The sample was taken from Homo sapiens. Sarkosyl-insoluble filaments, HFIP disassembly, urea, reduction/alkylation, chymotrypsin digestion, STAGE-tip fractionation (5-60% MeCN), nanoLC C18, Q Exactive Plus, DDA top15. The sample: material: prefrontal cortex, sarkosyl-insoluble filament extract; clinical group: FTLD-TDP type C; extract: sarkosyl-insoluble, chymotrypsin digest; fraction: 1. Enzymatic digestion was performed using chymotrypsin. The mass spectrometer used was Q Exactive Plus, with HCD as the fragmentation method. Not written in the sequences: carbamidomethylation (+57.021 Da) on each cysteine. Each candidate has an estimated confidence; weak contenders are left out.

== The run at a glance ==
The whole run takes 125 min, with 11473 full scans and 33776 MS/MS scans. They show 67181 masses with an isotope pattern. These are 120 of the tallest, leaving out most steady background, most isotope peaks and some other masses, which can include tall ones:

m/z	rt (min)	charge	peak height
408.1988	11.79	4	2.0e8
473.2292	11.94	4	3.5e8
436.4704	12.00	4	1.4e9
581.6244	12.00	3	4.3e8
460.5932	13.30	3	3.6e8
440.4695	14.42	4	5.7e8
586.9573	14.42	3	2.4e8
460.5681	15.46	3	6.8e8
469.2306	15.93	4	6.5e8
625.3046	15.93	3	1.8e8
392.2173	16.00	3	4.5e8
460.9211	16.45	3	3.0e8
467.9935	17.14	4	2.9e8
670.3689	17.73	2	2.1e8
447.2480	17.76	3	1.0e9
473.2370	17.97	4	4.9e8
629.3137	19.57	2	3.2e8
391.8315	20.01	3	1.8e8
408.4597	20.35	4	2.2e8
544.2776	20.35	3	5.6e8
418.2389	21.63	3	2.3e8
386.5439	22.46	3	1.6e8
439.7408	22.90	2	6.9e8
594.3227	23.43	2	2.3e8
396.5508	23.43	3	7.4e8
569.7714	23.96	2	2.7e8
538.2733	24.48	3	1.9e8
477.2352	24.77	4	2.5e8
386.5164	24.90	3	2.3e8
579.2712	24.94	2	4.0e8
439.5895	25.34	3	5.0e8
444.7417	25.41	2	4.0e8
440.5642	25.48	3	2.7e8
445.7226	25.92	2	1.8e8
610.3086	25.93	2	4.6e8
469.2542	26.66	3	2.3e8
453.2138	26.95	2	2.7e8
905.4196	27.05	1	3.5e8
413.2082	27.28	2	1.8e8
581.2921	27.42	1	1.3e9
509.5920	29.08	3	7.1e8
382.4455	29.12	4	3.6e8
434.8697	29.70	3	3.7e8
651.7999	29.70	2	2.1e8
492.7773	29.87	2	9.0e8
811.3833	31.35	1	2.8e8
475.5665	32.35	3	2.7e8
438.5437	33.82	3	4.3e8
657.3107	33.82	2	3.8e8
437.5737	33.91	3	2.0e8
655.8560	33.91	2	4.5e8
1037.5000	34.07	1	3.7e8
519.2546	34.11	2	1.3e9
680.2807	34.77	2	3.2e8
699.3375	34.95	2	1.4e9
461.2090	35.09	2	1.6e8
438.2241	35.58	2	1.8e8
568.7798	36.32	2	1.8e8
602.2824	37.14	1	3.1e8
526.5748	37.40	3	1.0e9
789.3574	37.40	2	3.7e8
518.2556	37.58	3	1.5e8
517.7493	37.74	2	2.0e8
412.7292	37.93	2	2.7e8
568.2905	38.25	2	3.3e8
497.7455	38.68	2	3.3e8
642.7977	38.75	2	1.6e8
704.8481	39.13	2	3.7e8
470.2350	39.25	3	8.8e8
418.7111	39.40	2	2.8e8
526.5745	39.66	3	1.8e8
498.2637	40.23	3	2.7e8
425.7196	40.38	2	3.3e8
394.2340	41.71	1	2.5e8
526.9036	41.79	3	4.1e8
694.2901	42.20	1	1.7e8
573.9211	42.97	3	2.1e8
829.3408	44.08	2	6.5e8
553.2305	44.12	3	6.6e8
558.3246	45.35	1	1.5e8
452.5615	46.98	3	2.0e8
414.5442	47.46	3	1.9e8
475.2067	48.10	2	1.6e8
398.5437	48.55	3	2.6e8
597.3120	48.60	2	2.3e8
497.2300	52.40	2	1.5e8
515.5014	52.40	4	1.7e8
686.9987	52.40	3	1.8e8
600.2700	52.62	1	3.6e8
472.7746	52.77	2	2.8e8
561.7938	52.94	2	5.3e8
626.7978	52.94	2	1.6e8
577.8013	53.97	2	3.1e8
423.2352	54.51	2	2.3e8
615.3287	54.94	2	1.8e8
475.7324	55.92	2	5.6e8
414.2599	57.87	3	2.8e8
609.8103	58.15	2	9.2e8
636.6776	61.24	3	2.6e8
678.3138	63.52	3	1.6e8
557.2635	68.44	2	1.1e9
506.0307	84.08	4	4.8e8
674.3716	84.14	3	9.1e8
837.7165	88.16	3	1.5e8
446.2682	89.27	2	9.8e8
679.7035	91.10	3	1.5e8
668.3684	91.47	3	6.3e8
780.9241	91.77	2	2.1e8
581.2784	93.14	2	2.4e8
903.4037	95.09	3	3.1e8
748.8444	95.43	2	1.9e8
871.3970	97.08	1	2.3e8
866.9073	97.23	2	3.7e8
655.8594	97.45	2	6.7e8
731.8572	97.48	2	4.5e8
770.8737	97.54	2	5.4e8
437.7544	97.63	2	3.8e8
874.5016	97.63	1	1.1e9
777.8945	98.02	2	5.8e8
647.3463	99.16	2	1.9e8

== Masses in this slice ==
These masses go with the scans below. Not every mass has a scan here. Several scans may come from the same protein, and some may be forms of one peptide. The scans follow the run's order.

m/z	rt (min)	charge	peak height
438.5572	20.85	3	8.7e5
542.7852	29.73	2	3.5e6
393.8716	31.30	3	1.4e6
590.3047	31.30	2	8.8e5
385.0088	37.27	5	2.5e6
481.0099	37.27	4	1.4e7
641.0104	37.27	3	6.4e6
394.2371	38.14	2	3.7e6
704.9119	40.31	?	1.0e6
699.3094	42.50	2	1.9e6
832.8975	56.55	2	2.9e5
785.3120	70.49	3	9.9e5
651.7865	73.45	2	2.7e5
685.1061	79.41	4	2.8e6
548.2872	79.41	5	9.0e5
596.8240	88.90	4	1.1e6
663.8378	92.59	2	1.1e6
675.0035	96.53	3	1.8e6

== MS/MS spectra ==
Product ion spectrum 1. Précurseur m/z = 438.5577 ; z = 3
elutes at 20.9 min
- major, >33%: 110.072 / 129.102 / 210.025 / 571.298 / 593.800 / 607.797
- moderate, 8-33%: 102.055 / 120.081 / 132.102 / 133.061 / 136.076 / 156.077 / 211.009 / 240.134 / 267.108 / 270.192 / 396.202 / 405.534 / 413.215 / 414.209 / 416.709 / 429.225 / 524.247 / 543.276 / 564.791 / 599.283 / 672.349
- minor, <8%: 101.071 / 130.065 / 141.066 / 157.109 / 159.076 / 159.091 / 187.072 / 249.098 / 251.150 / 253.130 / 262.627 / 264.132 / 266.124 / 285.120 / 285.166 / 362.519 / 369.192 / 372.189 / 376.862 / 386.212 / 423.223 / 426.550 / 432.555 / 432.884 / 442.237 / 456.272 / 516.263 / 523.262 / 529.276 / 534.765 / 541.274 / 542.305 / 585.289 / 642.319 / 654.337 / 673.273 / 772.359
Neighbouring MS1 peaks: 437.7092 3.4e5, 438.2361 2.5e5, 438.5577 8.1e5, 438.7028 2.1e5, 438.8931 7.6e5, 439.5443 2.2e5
Plausible peptides:
#1 RIWDTTQKEH: secure, 99%
Source protein: WD repeat-containing protein 1 (WDR1, O75083)
Marked peaks: 156.077 is y1 | 285.120 is y2 | 413.215 is y3 | 541.274 is y4 | 642.319 is y5 | 372.189 is y6++ | 270.192 is b2 | 456.272 is b3 | 571.298 is b4 | 672.349 is b5 | 267.108 is y2-H2O | 523.262 is y4-H2O | 524.247 is y4-NH3 | 262.627 is y4-NH3++ | 654.337 is b5-H2O | 432.555 is precursor-H2O+++ | 432.884 is precursor-NH3+++ | 101.071 is imm(Q) | 102.055 is imm(E) | 110.072 is imm(H) | 159.091 is imm(W)

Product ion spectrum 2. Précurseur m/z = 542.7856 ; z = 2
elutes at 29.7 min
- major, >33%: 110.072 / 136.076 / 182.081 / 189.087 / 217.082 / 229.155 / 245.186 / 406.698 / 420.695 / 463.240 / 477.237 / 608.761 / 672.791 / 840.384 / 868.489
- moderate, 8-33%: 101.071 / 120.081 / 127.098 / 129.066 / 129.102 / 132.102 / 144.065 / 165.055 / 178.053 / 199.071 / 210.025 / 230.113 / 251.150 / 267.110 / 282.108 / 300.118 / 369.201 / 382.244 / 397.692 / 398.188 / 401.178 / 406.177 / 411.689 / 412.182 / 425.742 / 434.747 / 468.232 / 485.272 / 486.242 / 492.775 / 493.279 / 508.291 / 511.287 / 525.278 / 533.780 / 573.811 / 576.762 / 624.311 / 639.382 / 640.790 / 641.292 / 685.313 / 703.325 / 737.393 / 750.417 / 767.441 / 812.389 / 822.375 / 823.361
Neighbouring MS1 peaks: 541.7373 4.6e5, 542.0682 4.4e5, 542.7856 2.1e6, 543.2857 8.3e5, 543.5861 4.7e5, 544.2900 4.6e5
Plausible peptides:
#1 DTTQKEHLL: secure, 99%
Source protein: WD repeat-containing protein 1 (WDR1, O75083)
Marked peaks: 132.102 is y1 | 245.186 is y2 | 382.244 is y3 | 511.287 is y4 | 639.382 is y5 | 767.441 is y6 | 868.489 is y7 | 434.747 is y7++ | 485.272 is y8++ | 217.082 is b2 | 703.325 is b6 | 840.384 is b7 | 420.695 is b7++ | 477.237 is b8++ | 493.279 is y4-H2O | 750.417 is y6-NH3 | 425.742 is y7-H2O++ | 199.071 is b2-H2O | 300.118 is b3-H2O | 685.313 is b6-H2O | 822.375 is b7-H2O | 823.361 is b7-NH3 | 411.689 is b7-H2O++ | 412.182 is b7-NH3++ | 468.232 is b8-H2O++ | 189.087 is a2 | 812.389 is a7 | 533.780 is precursor-H2O++ | 230.113 is TQ internal | 251.150 is HL internal | 267.110 is EH internal | 508.291 is KEHL internal | 101.071 is imm(Q) | 110.072 is imm(H)

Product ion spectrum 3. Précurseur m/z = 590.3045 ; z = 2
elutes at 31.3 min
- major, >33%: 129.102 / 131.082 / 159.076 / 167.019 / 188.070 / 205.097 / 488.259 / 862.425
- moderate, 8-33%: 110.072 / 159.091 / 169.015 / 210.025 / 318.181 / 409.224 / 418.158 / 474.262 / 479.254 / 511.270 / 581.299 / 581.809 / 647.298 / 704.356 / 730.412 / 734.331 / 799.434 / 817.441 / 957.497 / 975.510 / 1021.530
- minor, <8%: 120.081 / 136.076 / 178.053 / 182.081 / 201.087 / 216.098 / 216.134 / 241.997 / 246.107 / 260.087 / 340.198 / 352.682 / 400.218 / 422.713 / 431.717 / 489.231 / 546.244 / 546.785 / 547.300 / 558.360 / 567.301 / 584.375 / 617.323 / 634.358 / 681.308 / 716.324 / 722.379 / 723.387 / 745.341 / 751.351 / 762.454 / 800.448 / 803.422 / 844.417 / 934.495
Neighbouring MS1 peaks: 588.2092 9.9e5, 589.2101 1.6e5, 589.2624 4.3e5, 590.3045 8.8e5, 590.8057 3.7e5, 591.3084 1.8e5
Plausible peptides:
#1 SASGDKTSKIW: secure, 99%
Source protein: WD repeat-containing protein 1 (WDR1, O75083)
Marked peaks: 205.097 is y1 | 318.181 is y2 | 634.358 is y5 | 762.454 is y6 | 934.495 is y8 | 1021.530 is y9 | 511.270 is y9++ | 546.785 is y10++ | 159.076 is b2 | 246.107 is b3 | 418.158 is b5 | 647.298 is b7 | 734.331 is b8 | 862.425 is b9 | 431.717 is b9++ | 975.510 is b10 | 488.259 is b10++ | 617.323 is y5-NH3 | 716.324 is b8-H2O | 844.417 is b9-H2O | 422.713 is b9-H2O++ | 957.497 is b10-H2O | 479.254 is b10-H2O++ | 131.082 is a2 | 581.299 is precursor-H2O++ | 216.098 is ASG internal | 216.134 is SK internal | 260.087 is SGD internal | 159.091 is imm(W)

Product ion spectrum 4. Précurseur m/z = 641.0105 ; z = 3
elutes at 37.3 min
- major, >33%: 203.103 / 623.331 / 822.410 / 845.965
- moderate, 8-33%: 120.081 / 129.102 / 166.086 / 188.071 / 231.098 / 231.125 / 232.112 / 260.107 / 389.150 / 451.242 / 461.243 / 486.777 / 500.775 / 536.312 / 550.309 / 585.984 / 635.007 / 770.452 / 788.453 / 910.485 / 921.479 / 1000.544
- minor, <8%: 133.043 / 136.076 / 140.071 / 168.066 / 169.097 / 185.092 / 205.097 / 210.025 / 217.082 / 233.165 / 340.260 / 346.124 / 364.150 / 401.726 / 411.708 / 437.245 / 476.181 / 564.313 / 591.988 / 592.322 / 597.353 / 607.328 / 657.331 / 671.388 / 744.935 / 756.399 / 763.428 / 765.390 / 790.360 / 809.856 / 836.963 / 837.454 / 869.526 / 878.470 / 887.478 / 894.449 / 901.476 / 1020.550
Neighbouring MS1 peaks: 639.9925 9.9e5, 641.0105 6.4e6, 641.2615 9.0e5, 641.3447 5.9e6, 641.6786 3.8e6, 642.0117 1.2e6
Plausible peptides:
#1 TEDSKRIAVVGEGREKF: secure, 99%
Source protein: WD repeat-containing protein 1 (WDR1, O75083)
Marked peaks: 166.086 is y1 | 765.390 is y6 | 822.410 is y7 | 411.708 is y7++ | 921.479 is y8 | 461.243 is y8++ | 1020.550 is y9 | 744.935 is y13++ | 788.453 is y14++ | 845.965 is y15++ | 564.313 is y15+++ | 910.485 is y16++ | 607.328 is y16+++ | 231.098 is b2 | 346.124 is b3 | 901.476 is b8 | 451.242 is b8++ | 1000.544 is b9 | 500.775 is b9++ | 550.309 is b10++ | 878.470 is b16++ | 836.963 is y15-H2O++ | 837.454 is y15-NH3++ | 203.103 is a2 | 635.007 is precursor-H2O+++ | 120.081 is imm(F)

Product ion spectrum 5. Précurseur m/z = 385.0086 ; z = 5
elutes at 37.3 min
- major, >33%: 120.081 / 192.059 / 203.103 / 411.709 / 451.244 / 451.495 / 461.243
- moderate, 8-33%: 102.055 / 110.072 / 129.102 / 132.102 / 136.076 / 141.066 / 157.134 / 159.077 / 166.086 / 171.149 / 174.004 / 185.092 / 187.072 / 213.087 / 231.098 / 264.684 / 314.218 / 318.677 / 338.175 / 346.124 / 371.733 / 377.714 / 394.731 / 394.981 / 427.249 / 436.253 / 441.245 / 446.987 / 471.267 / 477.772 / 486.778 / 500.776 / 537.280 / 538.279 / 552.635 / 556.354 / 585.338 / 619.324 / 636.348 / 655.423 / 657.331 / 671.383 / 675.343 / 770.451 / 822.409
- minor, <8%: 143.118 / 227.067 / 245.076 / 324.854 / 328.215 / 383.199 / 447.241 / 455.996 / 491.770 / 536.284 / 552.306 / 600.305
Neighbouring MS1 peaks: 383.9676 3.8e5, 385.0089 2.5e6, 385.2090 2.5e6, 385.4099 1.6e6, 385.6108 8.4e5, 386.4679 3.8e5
Same neutral mass as scan 4, in a different charge state and at about the same time. The peaks in common include that scan's b2, b3, b8++, b9++, y1, y7, y7++ and y8++.
Plausible peptides:
#1 TEDSKRIAVVGEGREKF: secure, 99%
Source protein: WD repeat-containing protein 1 (WDR1, O75083)
Marked peaks: 166.086 is y1 | 636.348 is y5 | 318.677 is y5++ | 383.199 is y6++ | 822.409 is y7 | 411.709 is y7++ | 461.243 is y8++ | 231.098 is b2 | 346.124 is b3 | 451.244 is b8++ | 500.776 is b9++ | 619.324 is y5-NH3 | 213.087 is b2-H2O | 491.770 is b9-H2O++ | 203.103 is a2 | 159.077 is GE-CO internal | 187.072 is GE internal | 227.067 is ED-H2O internal | 245.076 is ED internal | 471.267 is GREK internal | 102.055 is imm(E) | 120.081 is imm(F)

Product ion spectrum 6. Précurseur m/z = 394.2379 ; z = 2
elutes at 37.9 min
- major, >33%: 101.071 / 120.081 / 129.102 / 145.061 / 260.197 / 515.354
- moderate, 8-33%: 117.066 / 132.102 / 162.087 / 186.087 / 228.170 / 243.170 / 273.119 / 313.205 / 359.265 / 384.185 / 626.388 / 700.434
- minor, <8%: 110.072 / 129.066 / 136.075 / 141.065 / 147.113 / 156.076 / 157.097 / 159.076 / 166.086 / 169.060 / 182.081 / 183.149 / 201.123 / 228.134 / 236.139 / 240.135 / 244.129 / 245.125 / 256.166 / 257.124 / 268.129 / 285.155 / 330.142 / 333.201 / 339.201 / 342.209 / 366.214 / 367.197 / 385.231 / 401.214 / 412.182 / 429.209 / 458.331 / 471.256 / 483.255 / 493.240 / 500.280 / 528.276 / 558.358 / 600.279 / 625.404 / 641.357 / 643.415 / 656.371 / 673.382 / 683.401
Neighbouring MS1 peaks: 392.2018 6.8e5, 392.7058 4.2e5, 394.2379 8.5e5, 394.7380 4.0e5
Plausible peptides:
#1 SGQGVVKL: secure, 99%
Source protein: WD repeat-containing protein 1 (WDR1, O75083)
Marked peaks: 132.102 is y1 | 260.197 is y2 | 359.265 is y3 | 458.331 is y4 | 515.354 is y5 | 643.415 is y6 | 700.434 is y7 | 145.061 is b2 | 273.119 is b3 | 330.142 is b4 | 429.209 is b5 | 528.276 is b6 | 656.371 is b7 | 243.170 is y2-NH3 | 626.388 is y6-NH3 | 683.401 is y7-NH3 | 342.209 is y7-NH3++ | 412.182 is b5-NH3 | 117.066 is a2 | 245.125 is a3 | 401.214 is a5 | 500.280 is a6 | 385.231 is precursor-H2O++ | 129.102 is GV-CO internal | 157.097 is GV internal | 186.087 is GQ internal | 228.170 is VK internal | 256.166 is GVV internal | 285.155 is QGV internal | 101.071 is imm(Q)

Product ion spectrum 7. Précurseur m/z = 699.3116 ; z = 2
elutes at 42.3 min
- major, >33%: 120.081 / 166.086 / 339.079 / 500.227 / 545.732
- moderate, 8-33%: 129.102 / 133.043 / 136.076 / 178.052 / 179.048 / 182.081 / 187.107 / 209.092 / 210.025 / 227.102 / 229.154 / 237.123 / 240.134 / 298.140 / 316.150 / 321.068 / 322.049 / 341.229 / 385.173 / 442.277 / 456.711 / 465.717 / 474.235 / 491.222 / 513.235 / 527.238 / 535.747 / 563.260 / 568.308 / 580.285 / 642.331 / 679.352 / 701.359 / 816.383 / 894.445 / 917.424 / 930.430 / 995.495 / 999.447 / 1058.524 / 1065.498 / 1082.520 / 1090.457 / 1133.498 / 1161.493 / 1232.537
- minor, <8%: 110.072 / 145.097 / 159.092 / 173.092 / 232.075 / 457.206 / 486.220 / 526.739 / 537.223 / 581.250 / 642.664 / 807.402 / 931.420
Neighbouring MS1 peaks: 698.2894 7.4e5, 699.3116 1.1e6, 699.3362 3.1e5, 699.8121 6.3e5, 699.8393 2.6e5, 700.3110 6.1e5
Plausible peptides:
#1 RLATGSDDNCAAF: secure, 99%
Source protein: WD repeat-containing protein 1 (WDR1, O75083)
Marked peaks: 166.086 is y1 | 237.123 is y2 | 341.229 is b3 | 442.277 is b4 | 701.359 is b7 | 816.383 is b8 | 930.430 is b9 | 465.717 is b9++ | 1090.457 is b10 | 545.732 is b10++ | 1161.493 is b11 | 581.250 is b11++ | 1232.537 is b12 | 456.711 is b9-H2O++ | 457.206 is b9-NH3++ | 537.223 is b10-NH3++ | 1133.498 is a11 | 120.081 is imm(F) | 133.043 is imm(C(cam))

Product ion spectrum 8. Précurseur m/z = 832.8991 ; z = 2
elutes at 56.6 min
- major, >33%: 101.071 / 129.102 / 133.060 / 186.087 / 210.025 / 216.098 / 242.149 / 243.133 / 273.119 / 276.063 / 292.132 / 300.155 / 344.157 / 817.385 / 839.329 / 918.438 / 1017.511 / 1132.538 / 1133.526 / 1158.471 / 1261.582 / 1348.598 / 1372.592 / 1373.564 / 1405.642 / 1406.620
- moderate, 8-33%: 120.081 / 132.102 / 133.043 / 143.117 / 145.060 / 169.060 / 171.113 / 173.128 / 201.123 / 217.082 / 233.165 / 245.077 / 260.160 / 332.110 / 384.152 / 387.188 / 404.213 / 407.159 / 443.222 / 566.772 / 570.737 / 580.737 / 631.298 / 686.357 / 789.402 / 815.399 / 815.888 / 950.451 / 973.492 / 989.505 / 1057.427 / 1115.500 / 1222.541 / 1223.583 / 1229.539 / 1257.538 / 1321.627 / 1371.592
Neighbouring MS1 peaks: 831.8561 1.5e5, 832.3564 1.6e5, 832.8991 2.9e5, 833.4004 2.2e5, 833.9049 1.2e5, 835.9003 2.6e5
Plausible peptides:
#1 TNQVSRMTVDESGQL: secure, 99%
Source protein: WD repeat-containing protein 1 (WDR1, O75083)
Marked peaks: 132.102 is y1 | 260.160 is y2 | 404.213 is y4 | 1321.627 is y12 | 216.098 is b2 | 344.157 is b3 | 443.222 is b4 | 686.357 is b6 | 918.438 is b8 | 1017.511 is b9 | 1132.538 is b10 | 566.772 is b10++ | 1261.582 is b11 | 631.298 is b11++ | 1348.598 is b12 | 1405.642 is b13 | 242.149 is y2-H2O | 243.133 is y2-NH3 | 300.155 is y3-NH3 | 387.188 is y4-NH3 | 1115.500 is b10-NH3 | 273.119 is SGQ internal | 332.110 is DES internal | 101.071 is imm(Q)

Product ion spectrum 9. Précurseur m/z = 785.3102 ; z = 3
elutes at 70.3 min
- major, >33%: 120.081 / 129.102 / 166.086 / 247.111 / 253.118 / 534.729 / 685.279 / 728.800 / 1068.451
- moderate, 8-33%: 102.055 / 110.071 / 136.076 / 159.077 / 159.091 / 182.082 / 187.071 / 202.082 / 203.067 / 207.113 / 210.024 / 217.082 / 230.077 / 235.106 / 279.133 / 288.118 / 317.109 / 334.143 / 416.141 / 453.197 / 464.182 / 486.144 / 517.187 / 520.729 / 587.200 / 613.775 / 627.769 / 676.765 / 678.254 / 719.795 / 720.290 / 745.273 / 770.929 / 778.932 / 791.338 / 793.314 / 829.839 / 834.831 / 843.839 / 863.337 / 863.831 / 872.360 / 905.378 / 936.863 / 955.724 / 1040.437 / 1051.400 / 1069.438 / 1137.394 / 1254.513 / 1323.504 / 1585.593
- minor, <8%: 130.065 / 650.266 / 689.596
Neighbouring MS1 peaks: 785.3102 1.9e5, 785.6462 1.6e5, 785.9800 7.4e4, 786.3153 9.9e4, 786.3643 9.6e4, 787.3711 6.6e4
Plausible peptides:
#1 SGSHDGHINYWDSETGENDSF: secure, 99%
Source protein: WD repeat-containing protein 1 (WDR1, O75083)
Marked peaks: 166.086 is y1 | 253.118 is y2 | 678.254 is b7 | 791.338 is b8 | 905.378 is b9 | 453.197 is b9++ | 1068.451 is b10 | 534.729 is b10++ | 1254.513 is b11 | 627.769 is b11++ | 685.279 is b12++ | 728.800 is b13++ | 793.314 is b14++ | 843.839 is b15++ | 872.360 is b16++ | 936.863 is b17++ | 1051.400 is b19++ | 235.106 is y2-H2O | 464.182 is y4-H2O | 676.765 is b12-NH3++ | 719.795 is b13-H2O++ | 720.290 is b13-NH3++ | 834.831 is b15-H2O++ | 863.337 is b16-H2O++ | 863.831 is b16-NH3++ | 159.077 is TG internal | 187.071 is GE internal | 202.082 is ND-CO internal | 203.067 is DS internal | 217.082 is SE internal | 230.077 is ND internal | 288.118 is ETG internal | 317.109 is NDS internal | 416.141 is GEND internal | 102.055 is imm(E) | 110.071 is imm(H) | 120.081 is imm(F) | 136.076 is imm(Y) | 159.091 is imm(W)

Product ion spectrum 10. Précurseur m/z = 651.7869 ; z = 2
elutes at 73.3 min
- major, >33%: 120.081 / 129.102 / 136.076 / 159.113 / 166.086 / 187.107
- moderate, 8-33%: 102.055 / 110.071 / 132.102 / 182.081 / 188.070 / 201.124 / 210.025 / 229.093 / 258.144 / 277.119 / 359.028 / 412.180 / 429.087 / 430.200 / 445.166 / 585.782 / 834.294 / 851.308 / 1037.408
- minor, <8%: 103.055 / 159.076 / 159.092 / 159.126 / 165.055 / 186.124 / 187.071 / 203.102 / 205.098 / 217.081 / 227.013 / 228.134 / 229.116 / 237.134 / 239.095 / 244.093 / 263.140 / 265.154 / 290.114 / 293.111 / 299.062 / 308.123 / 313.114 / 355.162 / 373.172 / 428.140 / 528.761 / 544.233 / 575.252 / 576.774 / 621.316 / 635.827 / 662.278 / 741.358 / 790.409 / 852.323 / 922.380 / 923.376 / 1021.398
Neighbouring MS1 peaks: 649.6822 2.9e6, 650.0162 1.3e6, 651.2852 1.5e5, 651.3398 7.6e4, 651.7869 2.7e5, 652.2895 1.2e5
Plausible peptides:
#1 SVADGYSENNVF selected as M+1: secure, 99%
Source protein: WD repeat-containing protein 1 (WDR1, O75083)
Marked peaks: 166.086 is y1 | 265.154 is y2 | 187.107 is b2 | 258.144 is b3 | 373.172 is b4 | 430.200 is b5 | 923.376 is b9 | 1037.408 is b10 | 355.162 is b4-H2O | 412.180 is b5-H2O | 575.252 is b6-H2O | 662.278 is b7-H2O | 159.113 is a2 | 159.076 is AD-CO internal | 187.071 is AD internal | 217.081 is SE internal | 229.093 is NN internal | 244.093 is EN internal | 290.114 is GYS-H2O internal | 308.123 is GYS internal | 445.166 is SENN internal | 102.055 is imm(E) | 120.081 is imm(F) | 136.076 is imm(Y)

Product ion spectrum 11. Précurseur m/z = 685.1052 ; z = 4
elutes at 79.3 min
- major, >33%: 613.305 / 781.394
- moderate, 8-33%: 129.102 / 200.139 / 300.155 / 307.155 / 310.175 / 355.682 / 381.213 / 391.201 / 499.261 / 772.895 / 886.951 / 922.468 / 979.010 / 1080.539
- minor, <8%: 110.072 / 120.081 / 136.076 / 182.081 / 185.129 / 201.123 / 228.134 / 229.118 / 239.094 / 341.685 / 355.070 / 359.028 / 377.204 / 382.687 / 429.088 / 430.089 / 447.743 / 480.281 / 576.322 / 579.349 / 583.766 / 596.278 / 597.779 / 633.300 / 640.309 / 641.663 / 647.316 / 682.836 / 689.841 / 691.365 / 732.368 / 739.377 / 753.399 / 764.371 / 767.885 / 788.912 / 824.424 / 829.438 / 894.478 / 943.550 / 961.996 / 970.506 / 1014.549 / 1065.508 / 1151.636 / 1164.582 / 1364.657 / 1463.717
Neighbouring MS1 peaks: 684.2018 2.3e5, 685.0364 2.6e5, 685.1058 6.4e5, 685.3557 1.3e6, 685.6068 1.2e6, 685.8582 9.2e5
Plausible peptides:
#1 RNIDNPALADIYTEHAHQVVVAKY: secure, 99%
Source protein: WD repeat-containing protein 1 (WDR1, O75083)
Marked peaks: 182.081 is y1 | 310.175 is y2 | 381.213 is y3 | 480.281 is y4 | 579.349 is y5 | 1151.636 is y10 | 576.322 is y10++ | 691.365 is y12++ | 772.895 is y13++ | 829.438 is y14++ | 886.951 is y15++ | 922.468 is y16++ | 979.010 is y17++ | 499.261 is b4 | 613.305 is b5 | 307.155 is b5++ | 355.682 is b6++ | 781.394 is b7 | 391.201 is b7++ | 894.478 is b8 | 447.743 is b8++ | 1080.539 is b10 | 970.506 is y17-NH3++ | 596.278 is b5-NH3 | 764.371 is b7-NH3 | 382.687 is b7-NH3++ | 753.399 is a7 | 185.129 is AL internal | 200.139 is AK internal | 201.123 is ID-CO internal | 228.134 is NI internal | 229.118 is ID internal | 300.155 is LAD internal | 110.072 is imm(H) | 136.076 is imm(Y)

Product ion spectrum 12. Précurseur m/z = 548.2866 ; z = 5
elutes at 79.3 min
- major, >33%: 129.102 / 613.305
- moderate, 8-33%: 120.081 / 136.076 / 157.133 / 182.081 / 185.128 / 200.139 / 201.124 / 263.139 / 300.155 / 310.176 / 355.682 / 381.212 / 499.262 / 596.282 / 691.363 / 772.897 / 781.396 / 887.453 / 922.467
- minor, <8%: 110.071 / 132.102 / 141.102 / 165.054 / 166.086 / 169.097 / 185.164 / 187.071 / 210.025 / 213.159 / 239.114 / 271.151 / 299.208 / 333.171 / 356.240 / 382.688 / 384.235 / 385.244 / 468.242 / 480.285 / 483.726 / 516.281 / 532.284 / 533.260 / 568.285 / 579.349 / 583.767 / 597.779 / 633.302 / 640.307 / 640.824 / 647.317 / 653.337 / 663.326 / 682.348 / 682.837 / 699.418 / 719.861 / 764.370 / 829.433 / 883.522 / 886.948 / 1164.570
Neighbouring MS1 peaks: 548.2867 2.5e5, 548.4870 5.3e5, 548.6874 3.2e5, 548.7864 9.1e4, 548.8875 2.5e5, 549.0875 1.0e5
Same neutral mass as scan 11, at another charge and at about the same time. Shared peaks include scan 11's y3, y4, y5, y12++, y13++, y14++, y15++ and y16++.
Plausible peptides:
#1 RNIDNPALADIYTEHAHQVVVAKY: secure, 99%
Source protein: WD repeat-containing protein 1 (WDR1, O75083)
Marked peaks: 182.081 is y1 | 310.176 is y2 | 381.212 is y3 | 480.285 is y4 | 579.349 is y5 | 691.363 is y12++ | 772.897 is y13++ | 829.433 is y14++ | 886.948 is y15++ | 922.467 is y16++ | 271.151 is b2 | 384.235 is b3 | 499.262 is b4 | 613.305 is b5 | 355.682 is b6++ | 781.396 is b7 | 596.282 is b5-NH3 | 764.370 is b7-NH3 | 382.688 is b7-NH3++ | 356.240 is a3 | 141.102 is PA-CO internal | 157.133 is AL-CO internal | 169.097 is PA internal | 185.128 is AL internal | 187.071 is AD internal | 200.139 is AK internal | 299.208 is VAK internal | 300.155 is LAD internal | 468.242 is PALAD internal | 110.071 is imm(H) | 136.076 is imm(Y) | 887.453 is y15++ isotope

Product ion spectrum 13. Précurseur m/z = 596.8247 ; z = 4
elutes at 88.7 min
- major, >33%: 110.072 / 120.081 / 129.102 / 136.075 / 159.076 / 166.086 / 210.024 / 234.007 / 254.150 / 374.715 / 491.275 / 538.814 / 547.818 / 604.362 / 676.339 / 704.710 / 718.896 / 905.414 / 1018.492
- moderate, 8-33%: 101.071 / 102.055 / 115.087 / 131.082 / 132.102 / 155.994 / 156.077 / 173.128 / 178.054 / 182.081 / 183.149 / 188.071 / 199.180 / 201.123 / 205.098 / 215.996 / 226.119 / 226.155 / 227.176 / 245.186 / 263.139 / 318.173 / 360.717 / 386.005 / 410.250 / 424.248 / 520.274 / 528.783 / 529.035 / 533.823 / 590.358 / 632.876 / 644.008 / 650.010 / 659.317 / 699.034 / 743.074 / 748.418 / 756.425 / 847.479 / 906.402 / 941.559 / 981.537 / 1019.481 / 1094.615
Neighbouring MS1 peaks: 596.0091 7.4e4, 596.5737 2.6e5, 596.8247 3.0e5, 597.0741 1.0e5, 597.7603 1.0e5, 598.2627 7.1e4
Plausible peptides:
#1 ASLPQVERGVSKIIGGDPKGNNF selected as M+1: probable, 90%
Source protein: WD repeat-containing protein 1 (WDR1, O75083)
Marked peaks: 166.086 is y1 | 676.339 is y6 | 905.414 is y9 | 1018.492 is y10 | 704.710 is y20+++ | 528.783 is y20++++ | 159.076 is b2 | 659.317 is y6-NH3 | 254.150 is b3-H2O | 131.082 is a2 | 101.071 is imm(Q) | 102.055 is imm(E) | 120.081 is imm(F) | 529.035 is y20++++ isotope

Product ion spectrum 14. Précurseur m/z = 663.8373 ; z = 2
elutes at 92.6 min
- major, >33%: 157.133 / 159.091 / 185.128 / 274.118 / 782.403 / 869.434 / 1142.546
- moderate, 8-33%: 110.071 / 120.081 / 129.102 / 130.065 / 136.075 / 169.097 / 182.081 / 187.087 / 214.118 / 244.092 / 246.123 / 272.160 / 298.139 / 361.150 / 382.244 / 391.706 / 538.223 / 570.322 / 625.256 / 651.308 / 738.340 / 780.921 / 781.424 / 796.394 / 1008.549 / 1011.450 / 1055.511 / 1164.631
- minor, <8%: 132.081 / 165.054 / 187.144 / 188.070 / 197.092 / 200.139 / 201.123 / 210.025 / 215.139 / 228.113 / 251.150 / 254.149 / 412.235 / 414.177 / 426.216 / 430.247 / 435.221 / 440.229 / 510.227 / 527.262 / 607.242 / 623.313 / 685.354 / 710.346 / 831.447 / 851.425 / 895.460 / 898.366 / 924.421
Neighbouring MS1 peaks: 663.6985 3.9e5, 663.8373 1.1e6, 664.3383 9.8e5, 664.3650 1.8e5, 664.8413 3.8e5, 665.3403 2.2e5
Plausible peptides:
#1 AISWSPDSTHLL: secure, 99%
Source protein: WD repeat-containing protein 1 (WDR1, O75083)
Marked peaks: 382.244 is y3 | 570.322 is y5 | 685.354 is y6 | 782.403 is y7 | 391.706 is y7++ | 869.434 is y8 | 435.221 is y8++ | 1055.511 is y9 | 1142.546 is y10 | 185.128 is b2 | 272.160 is b3 | 851.425 is y8-H2O | 426.216 is y8-H2O++ | 254.149 is b3-H2O | 440.229 is b4-H2O | 527.262 is b5-H2O | 157.133 is a2 | 201.123 is IS internal | 246.123 is SW-CO internal | 251.150 is HL internal | 274.118 is SW internal | 361.150 is SWS internal | 538.223 is PDSTH internal | 651.308 is PDSTHL internal | 110.071 is imm(H) | 159.091 is imm(W)

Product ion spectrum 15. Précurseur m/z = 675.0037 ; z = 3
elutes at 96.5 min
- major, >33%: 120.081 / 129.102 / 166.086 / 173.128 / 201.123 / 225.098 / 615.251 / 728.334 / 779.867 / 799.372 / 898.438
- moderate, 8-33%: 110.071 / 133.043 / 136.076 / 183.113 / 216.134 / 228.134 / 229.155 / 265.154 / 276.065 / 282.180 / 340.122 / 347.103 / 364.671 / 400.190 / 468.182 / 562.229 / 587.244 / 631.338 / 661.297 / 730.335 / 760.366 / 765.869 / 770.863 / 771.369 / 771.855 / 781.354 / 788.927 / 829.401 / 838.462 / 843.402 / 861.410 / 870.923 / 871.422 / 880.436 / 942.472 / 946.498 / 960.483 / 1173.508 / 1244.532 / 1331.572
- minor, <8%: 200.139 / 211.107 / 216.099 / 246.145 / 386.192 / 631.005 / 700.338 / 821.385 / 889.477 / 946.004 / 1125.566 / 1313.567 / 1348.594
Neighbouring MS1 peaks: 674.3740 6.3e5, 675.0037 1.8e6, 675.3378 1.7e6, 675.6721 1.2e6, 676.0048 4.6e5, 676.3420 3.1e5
Plausible peptides:
#1 SHDGAFLAVCDASKVVTVF: secure, 99%
Source protein: WD repeat-containing protein 1 (WDR1, O75083)
Marked peaks: 166.086 is y1 | 265.154 is y2 | 1125.566 is y10 | 225.098 is b2 | 340.122 is b3 | 468.182 is b5 | 615.251 is b6 | 728.334 is b7 | 364.671 is b7++ | 799.372 is b8 | 400.190 is b8++ | 898.438 is b9 | 1173.508 is b11 | 1244.532 is b12 | 1331.572 is b13 | 730.335 is b14++ | 779.867 is b15++ | 829.401 is b16++ | 781.354 is b8-H2O | 880.436 is b9-H2O | 1313.567 is b13-H2O | 770.863 is b15-H2O++ | 870.923 is b17-H2O++ | 871.422 is b17-NH3++ | 700.338 is a7 | 173.128 is VT-CO internal | 183.113 is VT-H2O internal | 201.123 is VT internal | 216.134 is SK internal | 276.065 is CD internal | 347.103 is CDA internal | 110.071 is imm(H) | 120.081 is imm(F) | 133.043 is imm(C(cam)) | 771.369 is b15-H2O++ isotope

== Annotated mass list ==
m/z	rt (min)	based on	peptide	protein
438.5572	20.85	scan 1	RIWDTTQKEH	WDR1
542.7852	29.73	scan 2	DTTQKEHLL	WDR1
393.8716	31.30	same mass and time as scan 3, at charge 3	SASGDKTSKIW	WDR1
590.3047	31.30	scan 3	SASGDKTSKIW	WDR1
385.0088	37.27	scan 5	TEDSKRIAVVGEGREKF	WDR1
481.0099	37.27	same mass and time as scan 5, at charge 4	TEDSKRIAVVGEGREKF	WDR1
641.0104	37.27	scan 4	TEDSKRIAVVGEGREKF	WDR1
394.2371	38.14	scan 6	SGQGVVKL	WDR1
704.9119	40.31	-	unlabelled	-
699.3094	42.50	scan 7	RLATGSDDNCAAF	WDR1
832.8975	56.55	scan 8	TNQVSRMTVDESGQL	WDR1
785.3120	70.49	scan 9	SGSHDGHINYWDSETGENDSF	WDR1
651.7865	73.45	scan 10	SVADGYSENNVF selected as M+1	WDR1
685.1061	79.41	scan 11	RNIDNPALADIYTEHAHQVVVAKY	WDR1
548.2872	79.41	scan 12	RNIDNPALADIYTEHAHQVVVAKY	WDR1
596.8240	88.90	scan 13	ASLPQVERGVSKIIGGDPKGNNF selected as M+1	WDR1
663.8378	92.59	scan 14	AISWSPDSTHLL	WDR1
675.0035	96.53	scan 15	SHDGAFLAVCDASKVVTVF	WDR1

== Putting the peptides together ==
- Scans 1, 2, 3, 4, 5, 6, 7, 8, 9, 10, 11, 12, 13, 14 and 15: 13 peptides of WD repeat-containing protein 1 (WDR1, O75083). These scans cover residues 10-32, 43-66, 83-94, 111-127, 161-173, 239-261, 339-359, 365-379, 399-406 and 498-528 of its 606 residues.